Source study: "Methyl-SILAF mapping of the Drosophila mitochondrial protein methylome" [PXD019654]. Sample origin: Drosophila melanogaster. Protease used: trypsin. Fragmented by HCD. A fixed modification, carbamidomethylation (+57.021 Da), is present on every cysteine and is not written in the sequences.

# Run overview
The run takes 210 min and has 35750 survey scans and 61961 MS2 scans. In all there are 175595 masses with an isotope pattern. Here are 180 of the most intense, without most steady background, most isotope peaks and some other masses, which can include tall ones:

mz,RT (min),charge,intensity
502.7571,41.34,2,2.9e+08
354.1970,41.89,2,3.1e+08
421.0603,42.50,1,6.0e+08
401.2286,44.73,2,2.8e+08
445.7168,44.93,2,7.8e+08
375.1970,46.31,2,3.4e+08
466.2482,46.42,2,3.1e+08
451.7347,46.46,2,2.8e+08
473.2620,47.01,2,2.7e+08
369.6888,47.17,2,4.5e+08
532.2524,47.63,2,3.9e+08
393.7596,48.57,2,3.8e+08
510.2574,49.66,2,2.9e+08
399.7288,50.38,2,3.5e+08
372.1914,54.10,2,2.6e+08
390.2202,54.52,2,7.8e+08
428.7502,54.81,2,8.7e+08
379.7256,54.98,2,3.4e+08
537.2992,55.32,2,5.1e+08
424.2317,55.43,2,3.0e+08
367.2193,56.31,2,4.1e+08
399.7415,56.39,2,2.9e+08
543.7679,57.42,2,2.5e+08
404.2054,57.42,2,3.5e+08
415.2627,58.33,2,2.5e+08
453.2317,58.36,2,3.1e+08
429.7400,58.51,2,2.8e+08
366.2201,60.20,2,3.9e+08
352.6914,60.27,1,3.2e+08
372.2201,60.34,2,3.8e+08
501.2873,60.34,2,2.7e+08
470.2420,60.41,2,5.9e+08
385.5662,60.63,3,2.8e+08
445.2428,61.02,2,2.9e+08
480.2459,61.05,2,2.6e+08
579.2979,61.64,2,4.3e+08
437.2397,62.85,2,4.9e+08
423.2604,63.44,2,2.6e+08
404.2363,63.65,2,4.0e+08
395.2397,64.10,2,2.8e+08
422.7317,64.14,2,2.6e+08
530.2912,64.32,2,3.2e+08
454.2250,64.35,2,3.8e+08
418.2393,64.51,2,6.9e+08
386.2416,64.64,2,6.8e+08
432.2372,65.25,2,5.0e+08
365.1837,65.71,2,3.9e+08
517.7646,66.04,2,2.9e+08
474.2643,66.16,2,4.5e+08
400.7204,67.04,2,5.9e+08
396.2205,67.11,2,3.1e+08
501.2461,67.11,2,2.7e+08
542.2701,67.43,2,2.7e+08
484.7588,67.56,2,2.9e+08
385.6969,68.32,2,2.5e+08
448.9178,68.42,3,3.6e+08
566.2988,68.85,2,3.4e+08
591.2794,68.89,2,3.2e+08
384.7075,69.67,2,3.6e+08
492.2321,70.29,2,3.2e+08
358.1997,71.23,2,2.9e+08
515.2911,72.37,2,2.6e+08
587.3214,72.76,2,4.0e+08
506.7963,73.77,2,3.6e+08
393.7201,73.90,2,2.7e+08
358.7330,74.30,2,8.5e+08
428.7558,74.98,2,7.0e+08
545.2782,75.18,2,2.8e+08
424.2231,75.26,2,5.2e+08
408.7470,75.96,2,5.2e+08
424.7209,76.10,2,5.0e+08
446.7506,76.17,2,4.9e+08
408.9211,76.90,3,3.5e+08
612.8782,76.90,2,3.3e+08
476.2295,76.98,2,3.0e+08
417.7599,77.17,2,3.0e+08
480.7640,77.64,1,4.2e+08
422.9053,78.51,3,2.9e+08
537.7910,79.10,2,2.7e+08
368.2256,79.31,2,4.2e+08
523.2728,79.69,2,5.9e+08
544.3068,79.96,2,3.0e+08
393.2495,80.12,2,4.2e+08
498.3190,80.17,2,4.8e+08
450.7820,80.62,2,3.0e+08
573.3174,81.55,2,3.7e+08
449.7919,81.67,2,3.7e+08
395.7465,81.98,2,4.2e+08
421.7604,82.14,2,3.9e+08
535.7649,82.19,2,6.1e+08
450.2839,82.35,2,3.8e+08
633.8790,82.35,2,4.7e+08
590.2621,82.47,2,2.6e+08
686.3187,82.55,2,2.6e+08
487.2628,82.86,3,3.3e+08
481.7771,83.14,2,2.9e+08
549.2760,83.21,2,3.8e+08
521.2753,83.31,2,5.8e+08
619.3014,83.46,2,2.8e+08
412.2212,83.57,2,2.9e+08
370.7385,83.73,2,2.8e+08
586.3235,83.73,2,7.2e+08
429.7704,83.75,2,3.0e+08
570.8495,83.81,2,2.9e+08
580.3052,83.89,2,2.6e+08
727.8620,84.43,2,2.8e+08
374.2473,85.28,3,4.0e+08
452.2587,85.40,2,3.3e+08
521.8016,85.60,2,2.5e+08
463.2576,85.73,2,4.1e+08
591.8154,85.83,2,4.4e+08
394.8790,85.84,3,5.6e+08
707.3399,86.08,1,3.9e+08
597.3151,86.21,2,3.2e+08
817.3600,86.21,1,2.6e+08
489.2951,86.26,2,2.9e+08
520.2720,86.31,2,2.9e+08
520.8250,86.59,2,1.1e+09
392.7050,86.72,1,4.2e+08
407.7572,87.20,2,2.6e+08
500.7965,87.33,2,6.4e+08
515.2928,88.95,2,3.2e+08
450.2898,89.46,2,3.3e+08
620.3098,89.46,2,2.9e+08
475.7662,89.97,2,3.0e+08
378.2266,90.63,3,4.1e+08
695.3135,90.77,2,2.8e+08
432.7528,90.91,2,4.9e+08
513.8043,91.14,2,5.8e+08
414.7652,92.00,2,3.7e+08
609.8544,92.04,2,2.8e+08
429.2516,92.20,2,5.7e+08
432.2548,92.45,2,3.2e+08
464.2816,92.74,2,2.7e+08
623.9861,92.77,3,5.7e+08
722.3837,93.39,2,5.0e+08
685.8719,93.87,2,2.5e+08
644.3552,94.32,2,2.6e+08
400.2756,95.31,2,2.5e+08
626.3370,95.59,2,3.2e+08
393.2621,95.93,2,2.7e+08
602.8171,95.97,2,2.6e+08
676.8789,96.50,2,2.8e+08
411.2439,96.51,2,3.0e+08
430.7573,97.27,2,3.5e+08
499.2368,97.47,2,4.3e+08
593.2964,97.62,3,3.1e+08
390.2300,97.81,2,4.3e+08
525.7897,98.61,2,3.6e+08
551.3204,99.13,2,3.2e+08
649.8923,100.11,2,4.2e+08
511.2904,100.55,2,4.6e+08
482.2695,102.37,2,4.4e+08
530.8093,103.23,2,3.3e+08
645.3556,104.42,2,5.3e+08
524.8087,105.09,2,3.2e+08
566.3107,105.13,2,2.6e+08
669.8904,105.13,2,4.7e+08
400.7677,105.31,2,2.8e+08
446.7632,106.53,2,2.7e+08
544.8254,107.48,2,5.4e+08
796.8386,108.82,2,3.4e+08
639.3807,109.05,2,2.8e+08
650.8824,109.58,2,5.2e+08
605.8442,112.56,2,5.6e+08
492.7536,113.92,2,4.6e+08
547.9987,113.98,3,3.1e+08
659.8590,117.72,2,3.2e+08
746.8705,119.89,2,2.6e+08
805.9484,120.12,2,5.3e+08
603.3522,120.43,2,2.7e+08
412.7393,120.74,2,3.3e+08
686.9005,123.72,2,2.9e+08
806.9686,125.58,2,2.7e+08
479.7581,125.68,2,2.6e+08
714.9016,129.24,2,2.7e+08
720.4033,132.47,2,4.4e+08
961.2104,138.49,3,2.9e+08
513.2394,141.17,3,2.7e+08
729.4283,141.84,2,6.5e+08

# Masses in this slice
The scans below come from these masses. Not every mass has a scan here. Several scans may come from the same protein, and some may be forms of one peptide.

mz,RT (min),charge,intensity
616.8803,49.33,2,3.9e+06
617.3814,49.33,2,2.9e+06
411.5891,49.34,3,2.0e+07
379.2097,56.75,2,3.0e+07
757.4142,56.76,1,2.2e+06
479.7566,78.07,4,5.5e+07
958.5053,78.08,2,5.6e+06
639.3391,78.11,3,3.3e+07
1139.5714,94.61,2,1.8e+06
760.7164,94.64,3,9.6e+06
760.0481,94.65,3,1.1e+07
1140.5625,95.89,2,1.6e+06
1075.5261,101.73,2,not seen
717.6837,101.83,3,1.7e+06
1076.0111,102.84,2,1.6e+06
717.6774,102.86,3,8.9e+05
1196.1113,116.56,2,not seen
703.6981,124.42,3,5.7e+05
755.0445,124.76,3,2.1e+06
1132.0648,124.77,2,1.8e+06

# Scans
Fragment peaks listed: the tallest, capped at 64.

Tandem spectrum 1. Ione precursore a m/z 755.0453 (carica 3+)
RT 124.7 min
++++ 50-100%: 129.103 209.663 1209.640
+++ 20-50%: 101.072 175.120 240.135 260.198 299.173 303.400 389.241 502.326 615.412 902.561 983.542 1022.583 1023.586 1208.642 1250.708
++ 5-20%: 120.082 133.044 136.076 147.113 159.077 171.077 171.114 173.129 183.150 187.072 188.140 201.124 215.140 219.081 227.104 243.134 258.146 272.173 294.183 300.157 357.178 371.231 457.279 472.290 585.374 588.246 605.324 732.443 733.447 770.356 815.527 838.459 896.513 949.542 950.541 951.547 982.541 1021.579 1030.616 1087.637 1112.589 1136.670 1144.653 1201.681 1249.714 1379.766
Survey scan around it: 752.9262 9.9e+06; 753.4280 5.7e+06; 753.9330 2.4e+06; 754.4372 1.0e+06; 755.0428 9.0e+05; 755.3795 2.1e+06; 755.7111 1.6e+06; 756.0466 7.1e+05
Likeliest peptide: GELGCASICNGGGGASSILIEKL [99%]
From: Acetyl-CoA acetyltransferase 1, isoform A (Acat1, Q9W3N9)
Peak identities: y2 260.198; y3 389.241; y4 502.326; y5 615.412; y7 815.527; y8 902.561; y10 1030.616; y11 1087.637; y12 1144.653; y13 1201.681; b2 187.072; b3 300.157; b4 357.178; b6 588.246; y3-18 371.231; b8-18 770.356; a2 159.077; immonium C(cam) 133.044

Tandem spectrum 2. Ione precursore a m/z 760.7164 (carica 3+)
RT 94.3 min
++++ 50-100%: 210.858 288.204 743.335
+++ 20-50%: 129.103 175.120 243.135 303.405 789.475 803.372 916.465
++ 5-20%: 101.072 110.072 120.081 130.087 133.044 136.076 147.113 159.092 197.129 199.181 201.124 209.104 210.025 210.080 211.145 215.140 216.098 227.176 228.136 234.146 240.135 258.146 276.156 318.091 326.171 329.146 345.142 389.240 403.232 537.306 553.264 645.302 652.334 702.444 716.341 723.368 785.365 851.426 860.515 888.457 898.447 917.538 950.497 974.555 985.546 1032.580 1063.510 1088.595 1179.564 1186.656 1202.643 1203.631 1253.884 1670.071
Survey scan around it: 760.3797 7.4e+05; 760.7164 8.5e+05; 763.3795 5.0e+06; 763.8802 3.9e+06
Likeliest peptide: KGELGCASICNGGGGASSILIEK as its M+2 isotope [95%]
From: Acetyl-CoA acetyltransferase 1, isoform A (Acat1, Q9W3N9)
Peak identities: y1 147.113; y2 276.156; y3 389.240; y6 702.444; y7 789.475; y8 860.515; y9 917.538; y10 974.555; y12 1088.595; y13 1202.643; b6 645.302; b7 716.341; b8 803.372; b9 916.465; y1-18 129.103; y1-17 130.087; y2-18 258.146; b8-18 785.365; b9-18 898.447; internal-GAS 216.098; immonium C(cam) 133.044

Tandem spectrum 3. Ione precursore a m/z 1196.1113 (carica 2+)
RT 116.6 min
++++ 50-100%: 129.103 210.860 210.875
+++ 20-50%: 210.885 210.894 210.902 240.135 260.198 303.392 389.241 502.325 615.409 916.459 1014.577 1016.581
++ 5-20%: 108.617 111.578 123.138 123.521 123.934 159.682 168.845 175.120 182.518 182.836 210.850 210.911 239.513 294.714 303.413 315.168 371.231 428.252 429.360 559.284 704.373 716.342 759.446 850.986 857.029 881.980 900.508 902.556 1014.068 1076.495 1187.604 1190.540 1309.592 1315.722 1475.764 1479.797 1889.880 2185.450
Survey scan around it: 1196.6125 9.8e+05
Relative to scan 1, the neutral mass is about 128.09 Da heavier. Shared peaks include scan 1's y2, y3, y4, y5 and y8. Shifted by that mass: scan 1's b2 to 315.168 (b3 here), b3 to 428.252 (b4 here), b6 to 716.342 (b7 here).
Likeliest peptide: KGELGCASICNGGGGASSILIEKL [90%]
From: Acetyl-CoA acetyltransferase 1, isoform A (Acat1, Q9W3N9)
Peak identities: y2 260.198; y3 389.241; y4 502.325; y5 615.409; y8 902.556; y14 1315.722; y15 1475.764; b3 315.168; b4 428.252; b7 716.342; b9 916.459; b10 1076.495; b11 1190.540; b20 1889.880; y3-18 371.231; precursor-17^2 1187.604

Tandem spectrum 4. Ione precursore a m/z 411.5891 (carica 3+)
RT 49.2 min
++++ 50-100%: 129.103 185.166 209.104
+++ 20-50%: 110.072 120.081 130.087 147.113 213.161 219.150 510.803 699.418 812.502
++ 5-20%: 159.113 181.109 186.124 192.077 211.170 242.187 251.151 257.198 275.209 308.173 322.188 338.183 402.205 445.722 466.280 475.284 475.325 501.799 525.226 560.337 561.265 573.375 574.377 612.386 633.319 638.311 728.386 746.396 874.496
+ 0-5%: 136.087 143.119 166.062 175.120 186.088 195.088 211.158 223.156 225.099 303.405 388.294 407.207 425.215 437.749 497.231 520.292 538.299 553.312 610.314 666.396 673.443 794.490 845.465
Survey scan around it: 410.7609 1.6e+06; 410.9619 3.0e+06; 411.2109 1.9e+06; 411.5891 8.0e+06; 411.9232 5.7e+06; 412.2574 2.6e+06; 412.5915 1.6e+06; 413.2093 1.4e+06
Likeliest peptide: LVAHLSHSLKK [99%]
From: Acetyl-CoA acetyltransferase 1, isoform A (Acat1, Q9W3N9)
Peak identities: y1 147.113; y2 275.209; y3 388.294; y4 475.325; y5 612.386; y6 699.418; y7 812.502; y8^2 475.284; y9^2 510.803; y10^2 560.337; b2 213.161; b8 845.465; y1-18 129.103; y1-17 130.087; y2-18 257.198; y7-18 794.490; y8-18^2 466.280; y9-18^2 501.799; a2 185.166; internal-AH-28 181.109; internal-AH 209.104; internal-HL-28 223.156; internal-SH 225.099; internal-LK 242.187; internal-HL 251.151; internal-VAH 308.173; internal-AHL 322.188; internal-HLS 338.183; internal-LSHS 425.215; immonium H 110.072

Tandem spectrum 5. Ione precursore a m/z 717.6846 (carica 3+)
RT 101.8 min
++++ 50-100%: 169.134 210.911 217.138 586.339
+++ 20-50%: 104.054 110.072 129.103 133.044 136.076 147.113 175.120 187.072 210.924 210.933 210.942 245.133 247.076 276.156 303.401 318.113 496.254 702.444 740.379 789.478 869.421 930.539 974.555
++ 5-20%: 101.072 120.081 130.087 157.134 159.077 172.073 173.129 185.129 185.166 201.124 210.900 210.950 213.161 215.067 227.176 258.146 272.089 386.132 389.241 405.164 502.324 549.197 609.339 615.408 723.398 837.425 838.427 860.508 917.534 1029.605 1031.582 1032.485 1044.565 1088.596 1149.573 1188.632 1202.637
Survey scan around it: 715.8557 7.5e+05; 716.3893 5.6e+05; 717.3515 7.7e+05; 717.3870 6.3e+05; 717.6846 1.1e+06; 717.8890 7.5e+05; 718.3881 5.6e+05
Likeliest peptide: GELGCASICNGGGGASSILIEK as its M+1 isotope [99%]
From: Acetyl-CoA acetyltransferase 1, isoform A (Acat1, Q9W3N9)
Peak identities: y1 147.113; y2 276.156; y3 389.241; y4 502.324; y5 615.408; y6 702.444; y7 789.478; y8 860.508; y9 917.534; y10 974.555; y11 1031.582; y12 1088.596; y13 1202.637; b2 187.072; y1-18 129.103; y1-17 130.087; y2-18 258.146; a2 159.077; internal-GGG 172.073; immonium C(cam) 133.044

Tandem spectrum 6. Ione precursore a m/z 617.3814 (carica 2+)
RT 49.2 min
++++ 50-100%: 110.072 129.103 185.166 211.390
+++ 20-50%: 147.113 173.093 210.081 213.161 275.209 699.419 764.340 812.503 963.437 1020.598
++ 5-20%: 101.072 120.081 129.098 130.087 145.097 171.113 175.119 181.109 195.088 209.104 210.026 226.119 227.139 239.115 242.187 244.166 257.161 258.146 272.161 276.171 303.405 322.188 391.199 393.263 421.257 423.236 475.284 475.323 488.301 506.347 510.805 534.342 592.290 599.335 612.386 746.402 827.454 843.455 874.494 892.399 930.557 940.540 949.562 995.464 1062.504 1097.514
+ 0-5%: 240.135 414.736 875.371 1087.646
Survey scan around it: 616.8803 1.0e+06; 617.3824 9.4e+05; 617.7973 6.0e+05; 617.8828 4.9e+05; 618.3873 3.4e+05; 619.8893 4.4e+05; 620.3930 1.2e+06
Likeliest peptide: LVAHLSHSLKK as its M+1 isotope [99%]
From: Acetyl-CoA acetyltransferase 1, isoform A (Acat1, Q9W3N9)
Peak identities: y1 147.113; y2 275.209; y4 475.323; y5 612.386; y6 699.419; y7 812.503; y8 949.562; y8^2 475.284; y9 1020.598; y9^2 510.805; b2 213.161; b4 421.257; b5 534.342; b8^2 423.236; y1-18 129.103; y1-17 130.087; b8-18 827.454; b9-18 940.540; a2 185.166; a4 393.263; a5 506.347; internal-VA 171.113; internal-AH-28 181.109; internal-AH 209.104; internal-LK 242.187; internal-AHL 322.188; immonium H 110.072

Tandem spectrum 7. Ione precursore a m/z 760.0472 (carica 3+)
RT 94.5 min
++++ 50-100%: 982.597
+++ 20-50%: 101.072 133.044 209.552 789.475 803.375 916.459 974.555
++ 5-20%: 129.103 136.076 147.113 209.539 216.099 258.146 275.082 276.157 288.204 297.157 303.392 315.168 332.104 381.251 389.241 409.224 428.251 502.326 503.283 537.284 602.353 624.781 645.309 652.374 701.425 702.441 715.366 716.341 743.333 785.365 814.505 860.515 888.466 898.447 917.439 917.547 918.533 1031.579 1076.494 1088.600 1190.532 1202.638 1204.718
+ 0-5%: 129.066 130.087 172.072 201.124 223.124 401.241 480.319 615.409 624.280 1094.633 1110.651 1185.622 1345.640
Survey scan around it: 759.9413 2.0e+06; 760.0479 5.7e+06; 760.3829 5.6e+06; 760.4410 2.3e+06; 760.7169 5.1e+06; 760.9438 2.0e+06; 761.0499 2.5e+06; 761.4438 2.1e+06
Against scan 3, this peptide measures about 113.09 Da lighter. The peaks in common include that scan's b3, b4, b7, b9, b10 and b11. Shifted by that mass: scan 3's y2 to 147.113 (y1 here), y3 to 276.157 (y2 here), y4 to 389.241 (y3 here), y5 to 502.326 (y4 here), y8 to 789.475 (y7 here).
Likeliest peptide: KGELGCASICNGGGGASSILIEK [99%]
From: Acetyl-CoA acetyltransferase 1, isoform A (Acat1, Q9W3N9)
Peak identities: y1 147.113; y2 276.157; y3 389.241; y4 502.326; y5 615.409; y6 702.441; y7 789.475; y8 860.515; y10 974.555; y11 1031.579; y12 1088.600; y13 1202.638; b3 315.168; b4 428.251; b6 645.309; b7 716.341; b8 803.375; b9 916.459; b10 1076.494; b11 1190.532; b12^2 624.280; y1-18 129.103; y1-17 130.087; y2-18 258.146; y13-17 1185.622; y14-17 1345.640; y19-17^2 917.439; b3-18 297.157; b8-18 785.365; b9-18 898.447; a9 888.466; internal-GA-28 101.072; internal-GA 129.066; internal-NG 172.072; internal-SI 201.124; internal-GAS 216.099; internal-CN 275.082; internal-CNG 332.104; internal-SSIL 401.241; immonium C(cam) 133.044; b12^2+i 624.781

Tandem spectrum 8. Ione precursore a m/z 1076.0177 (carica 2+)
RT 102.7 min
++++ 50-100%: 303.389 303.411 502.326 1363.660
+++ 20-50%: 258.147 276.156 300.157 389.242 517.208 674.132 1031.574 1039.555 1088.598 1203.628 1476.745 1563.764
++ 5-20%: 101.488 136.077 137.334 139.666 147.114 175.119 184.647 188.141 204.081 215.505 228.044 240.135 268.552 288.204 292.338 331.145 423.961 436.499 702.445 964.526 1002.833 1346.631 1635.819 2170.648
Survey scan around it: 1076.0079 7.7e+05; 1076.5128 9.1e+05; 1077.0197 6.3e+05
Against scan 7, the neutral mass is about 127.10 Da lighter. Shared peaks include that scan's y1, y2, y3, y4, y6, y11 and y12.
Likeliest peptide: GELGCASICN[Deamidated]GGGGASSILIEK [99%]
From: Acetyl-CoA acetyltransferase 1, isoform A (Acat1, Q9W3N9)
Peak identities: y1 147.114; y2 276.156; y3 389.242; y4 502.326; y6 702.445; y11 1031.574; y12 1088.598; y13 1203.628; y14 1363.660; y15 1476.745; y16 1563.764; b3 300.157; b5 517.208; y2-18 258.147; y14-17 1346.631; internal-LGC 331.145

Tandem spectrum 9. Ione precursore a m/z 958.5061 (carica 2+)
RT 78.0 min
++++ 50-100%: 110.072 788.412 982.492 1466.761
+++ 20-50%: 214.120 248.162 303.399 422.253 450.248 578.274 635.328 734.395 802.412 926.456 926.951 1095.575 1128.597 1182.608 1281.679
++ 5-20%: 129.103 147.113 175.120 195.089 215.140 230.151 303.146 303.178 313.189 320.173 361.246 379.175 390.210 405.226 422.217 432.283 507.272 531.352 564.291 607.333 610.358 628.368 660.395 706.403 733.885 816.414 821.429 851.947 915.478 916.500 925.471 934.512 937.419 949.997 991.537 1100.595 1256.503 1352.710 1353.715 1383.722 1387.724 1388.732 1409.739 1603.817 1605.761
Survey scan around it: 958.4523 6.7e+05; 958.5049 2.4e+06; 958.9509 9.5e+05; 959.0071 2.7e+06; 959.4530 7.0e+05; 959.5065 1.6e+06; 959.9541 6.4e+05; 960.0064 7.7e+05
Likeliest peptide: VNVHGGAVSIGHPIGMSGAR [99%]
From: Acetyl-CoA acetyltransferase 1, isoform A (Acat1, Q9W3N9)
Peak identities: y1 175.120; y3 303.178; y4 390.210; y6 578.274; y8 788.412; y9 925.471; y10 982.492; y11 1095.575; y12 1182.608; y13 1281.679; y14 1352.710; y15 1409.739; y16 1466.761; y16^2 733.885; y17 1603.817; y17^2 802.412; y18^2 851.947; b2 214.120; b3 313.189; b4 450.248; b5 507.272; b6 564.291; b7 635.328; b8 734.395; b9 821.429; b10 934.512; b11 991.537; b12 1128.597; b10-18 916.500; a4 422.253; a7 607.333; a8 706.403; a12 1100.595; precursor-17^2 949.997; internal-HG 195.089; internal-IGHP 405.226; immonium H 110.072; y14+i 1353.715

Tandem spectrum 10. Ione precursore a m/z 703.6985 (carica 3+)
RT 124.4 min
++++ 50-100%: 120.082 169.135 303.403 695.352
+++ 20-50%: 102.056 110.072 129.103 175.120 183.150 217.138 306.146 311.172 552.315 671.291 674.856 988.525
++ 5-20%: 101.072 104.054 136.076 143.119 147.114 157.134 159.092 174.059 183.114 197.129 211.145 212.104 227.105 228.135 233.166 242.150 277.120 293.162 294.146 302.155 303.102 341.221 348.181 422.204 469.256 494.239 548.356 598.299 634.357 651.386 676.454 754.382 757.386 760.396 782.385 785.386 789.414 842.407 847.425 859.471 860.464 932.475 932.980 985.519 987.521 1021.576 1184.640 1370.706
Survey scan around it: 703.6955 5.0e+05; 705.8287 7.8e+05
Likeliest peptide: LMGLGEHWYTEDKFILR as its M+1 isotope [99%]
From: Larval serum protein 1 beta chain (Lsp1beta, P11996)
Peak identities: y1 175.120; y4 548.356; y5 676.454; y8 1021.576; y9 1184.640; y10 1370.706; y11^2 754.382; y13^2 847.425; y15^2 932.475; b3 302.155; a2 217.138; internal-GLG 228.135; immonium E 102.056; immonium M 104.054; immonium H 110.072; immonium F 120.082; immonium Y 136.076; immonium W 159.092; y15^2+i 932.980

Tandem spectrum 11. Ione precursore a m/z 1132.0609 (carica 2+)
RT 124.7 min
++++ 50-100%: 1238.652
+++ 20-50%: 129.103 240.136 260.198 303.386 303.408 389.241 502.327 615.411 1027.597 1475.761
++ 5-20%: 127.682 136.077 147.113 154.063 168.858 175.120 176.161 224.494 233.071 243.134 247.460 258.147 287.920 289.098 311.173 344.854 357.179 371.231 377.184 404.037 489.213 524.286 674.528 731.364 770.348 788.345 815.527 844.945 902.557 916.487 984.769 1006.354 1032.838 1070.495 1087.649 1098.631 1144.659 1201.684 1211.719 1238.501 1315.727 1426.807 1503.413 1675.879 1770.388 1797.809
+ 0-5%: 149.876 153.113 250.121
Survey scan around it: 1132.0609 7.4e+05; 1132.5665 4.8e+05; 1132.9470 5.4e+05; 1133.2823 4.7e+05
The same neutral mass as scan 1, at another charge and at about the same time. The peaks in common include that scan's y3, y4, y5, y7, y8, y11, y12 and y13.
Likeliest peptide: GELGCASICNGGGGASSILIEKL [99%]
From: Acetyl-CoA acetyltransferase 1, isoform A (Acat1, Q9W3N9)
Peak identities: y2 260.198; y3 389.241; y4 502.327; y5 615.411; y7 815.527; y8 902.557; y11 1087.649; y12 1144.659; y13 1201.684; y14 1315.727; y15 1475.761; y17 1675.879; b4 357.179; y3-18 371.231; b8-18 770.348; internal-GCA 289.098

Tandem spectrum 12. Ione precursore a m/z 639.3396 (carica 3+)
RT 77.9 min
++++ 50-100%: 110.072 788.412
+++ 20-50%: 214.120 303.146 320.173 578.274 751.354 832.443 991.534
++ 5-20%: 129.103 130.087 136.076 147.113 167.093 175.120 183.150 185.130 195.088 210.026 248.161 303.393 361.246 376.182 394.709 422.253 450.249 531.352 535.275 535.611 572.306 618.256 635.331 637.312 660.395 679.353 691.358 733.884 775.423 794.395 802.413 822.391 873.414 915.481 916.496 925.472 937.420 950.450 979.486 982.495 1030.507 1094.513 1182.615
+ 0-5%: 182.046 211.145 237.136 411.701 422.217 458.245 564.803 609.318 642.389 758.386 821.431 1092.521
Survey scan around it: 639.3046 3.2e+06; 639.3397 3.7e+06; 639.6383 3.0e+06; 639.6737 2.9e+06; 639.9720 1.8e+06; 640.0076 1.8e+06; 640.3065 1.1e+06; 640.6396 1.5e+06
The same neutral mass as scan 9, in a different charge state and at about the same time. Recurring here: that scan's y1, y6, y8, y9, y10, y12, y16^2 and y17^2.
Likeliest peptide: VNVHGGAVSIGHPIGMSGAR [99%]
From: Acetyl-CoA acetyltransferase 1, isoform A (Acat1, Q9W3N9)
Peak identities: y1 175.120; y6 578.274; y7 691.358; y8 788.412; y8^2 394.709; y9 925.472; y10 982.495; y12 1182.615; y16^2 733.884; y17^2 802.413; y17^3 535.275; b2 214.120; b4 450.249; b7 635.331; b9 821.431; b11 991.534; b12^2 564.803; b10-18 916.496; a4 422.253; internal-HG-28 167.093; internal-PI-28 183.150; internal-HG 195.088; internal-PI 211.145; internal-VH 237.136; immonium H 110.072; y17^3+i 535.611

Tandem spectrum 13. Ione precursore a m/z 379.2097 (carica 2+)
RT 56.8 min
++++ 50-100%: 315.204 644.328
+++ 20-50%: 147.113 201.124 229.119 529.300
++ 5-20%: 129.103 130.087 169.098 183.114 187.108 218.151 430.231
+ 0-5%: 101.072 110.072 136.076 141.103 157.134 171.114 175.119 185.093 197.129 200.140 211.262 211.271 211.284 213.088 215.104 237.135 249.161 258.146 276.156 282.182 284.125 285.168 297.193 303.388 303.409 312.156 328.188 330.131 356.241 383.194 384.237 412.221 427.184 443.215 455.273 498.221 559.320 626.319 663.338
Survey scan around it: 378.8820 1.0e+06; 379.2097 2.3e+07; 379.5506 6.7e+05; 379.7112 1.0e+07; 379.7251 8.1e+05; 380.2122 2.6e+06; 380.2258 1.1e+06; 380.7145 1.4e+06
Likeliest peptide: LDVDPAK [99%]
From: Acetyl-CoA acetyltransferase 1, isoform A (Acat1, Q9W3N9)
Peak identities: y1 147.113; y2 218.151; y3 315.204; y4 430.231; y5 529.300; y6 644.328; b2 229.119; b3 328.188; b4 443.215; y1-18 129.103; y1-17 130.087; y2-18 200.140; y3-18 297.193; y4-18 412.221; y6-18 626.319; a2 201.124; internal-PA-28 141.103; internal-PA 169.098; internal-DP-28 185.093; internal-DV-28 187.108; internal-DP 213.088; internal-DV 215.104; internal-DPA 284.125; internal-VDP 312.156; internal-DVD 330.131; internal-VDPA 383.194; internal-DVDP 427.184

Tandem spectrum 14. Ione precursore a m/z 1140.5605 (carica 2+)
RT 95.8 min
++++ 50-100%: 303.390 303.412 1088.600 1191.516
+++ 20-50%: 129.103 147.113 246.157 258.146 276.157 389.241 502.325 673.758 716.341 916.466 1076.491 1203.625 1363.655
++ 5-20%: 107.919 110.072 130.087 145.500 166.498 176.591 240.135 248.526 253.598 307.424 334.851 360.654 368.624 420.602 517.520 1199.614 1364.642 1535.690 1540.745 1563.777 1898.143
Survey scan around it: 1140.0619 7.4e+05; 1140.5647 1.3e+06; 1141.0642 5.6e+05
Likeliest peptide: KGELGCASICN[Deamidated]GGGGASSILIEK as its M+1 isotope [90%]
From: Acetyl-CoA acetyltransferase 1, isoform A (Acat1, Q9W3N9)
Peak identities: y1 147.113; y2 276.157; y3 389.241; y4 502.325; y12 1088.600; y13 1203.625; y14 1363.655; y16 1563.777; b7 716.341; b9 916.466; b10 1076.491; b11 1191.516; y1-18 129.103; y1-17 130.087; y2-18 258.146

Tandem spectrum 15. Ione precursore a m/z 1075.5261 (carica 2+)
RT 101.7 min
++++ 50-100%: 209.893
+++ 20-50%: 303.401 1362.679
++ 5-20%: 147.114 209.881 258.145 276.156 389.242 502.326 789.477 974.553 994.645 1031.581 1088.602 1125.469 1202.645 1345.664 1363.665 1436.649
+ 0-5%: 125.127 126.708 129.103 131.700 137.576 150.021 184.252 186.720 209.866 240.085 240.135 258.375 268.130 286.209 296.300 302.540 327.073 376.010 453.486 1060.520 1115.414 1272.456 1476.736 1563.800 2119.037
Relative to scan 8, this peptide measures about 0.98 Da lighter. Shared peaks include scan 8's y1, y2, y3, y4, y11 and y12. Shifted by that mass: scan 8's y13 to 1202.645, y14 to 1362.679.
Likeliest peptide: GELGCASICNGGGGASSILIEK [90%]
From: Acetyl-CoA acetyltransferase 1, isoform A (Acat1, Q9W3N9)
Peak identities: y1 147.114; y2 276.156; y3 389.242; y4 502.326; y7 789.477; y10 974.553; y11 1031.581; y12 1088.602; y13 1202.645; y14 1362.679; y1-18 129.103; y2-18 258.145

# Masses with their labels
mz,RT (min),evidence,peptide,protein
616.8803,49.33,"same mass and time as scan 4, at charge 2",LVAHLSHSLKK,Acat1
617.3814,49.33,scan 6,LVAHLSHSLKK as its M+1 isotope,Acat1
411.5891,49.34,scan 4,LVAHLSHSLKK,Acat1
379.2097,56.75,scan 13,LDVDPAK,Acat1
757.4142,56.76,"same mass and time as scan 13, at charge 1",LDVDPAK,Acat1
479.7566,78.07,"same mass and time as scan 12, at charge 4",VNVHGGAVSIGHPIGMSGAR,Acat1
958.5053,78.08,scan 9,VNVHGGAVSIGHPIGMSGAR,Acat1
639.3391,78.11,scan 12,VNVHGGAVSIGHPIGMSGAR,Acat1
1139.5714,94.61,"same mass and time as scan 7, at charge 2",KGELGCASICNGGGGASSILIEK,Acat1
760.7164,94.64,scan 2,KGELGCASICNGGGGASSILIEK as its M+2 isotope,Acat1
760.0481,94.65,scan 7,KGELGCASICNGGGGASSILIEK,Acat1
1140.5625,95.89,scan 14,KGELGCASICN[Deamidated]GGGGASSILIEK as its M+1 isotope,Acat1
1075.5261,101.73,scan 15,GELGCASICNGGGGASSILIEK,Acat1
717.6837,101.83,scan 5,GELGCASICNGGGGASSILIEK as its M+1 isotope,Acat1
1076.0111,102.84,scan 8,GELGCASICN[Deamidated]GGGGASSILIEK,Acat1
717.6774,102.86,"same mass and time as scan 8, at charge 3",GELGCASICN[Deamidated]GGGGASSILIEK,Acat1
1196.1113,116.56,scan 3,KGELGCASICNGGGGASSILIEKL,Acat1
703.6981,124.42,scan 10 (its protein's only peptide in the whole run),LMGLGEHWYTEDKFILR as its M+1 isotope,Lsp1beta (rests on one peptide)
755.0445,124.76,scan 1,GELGCASICNGGGGASSILIEKL,Acat1
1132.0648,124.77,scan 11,GELGCASICNGGGGASSILIEKL,Acat1

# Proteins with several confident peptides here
- Scans 1, 2, 3, 4, 5, 6, 7, 8, 9, 11, 12, 13, 14 and 15: 7 peptides of Acetyl-CoA acetyltransferase 1, isoform A (Acat1, Q9W3N9). These scans cover residues 350-410 of its 410 residues.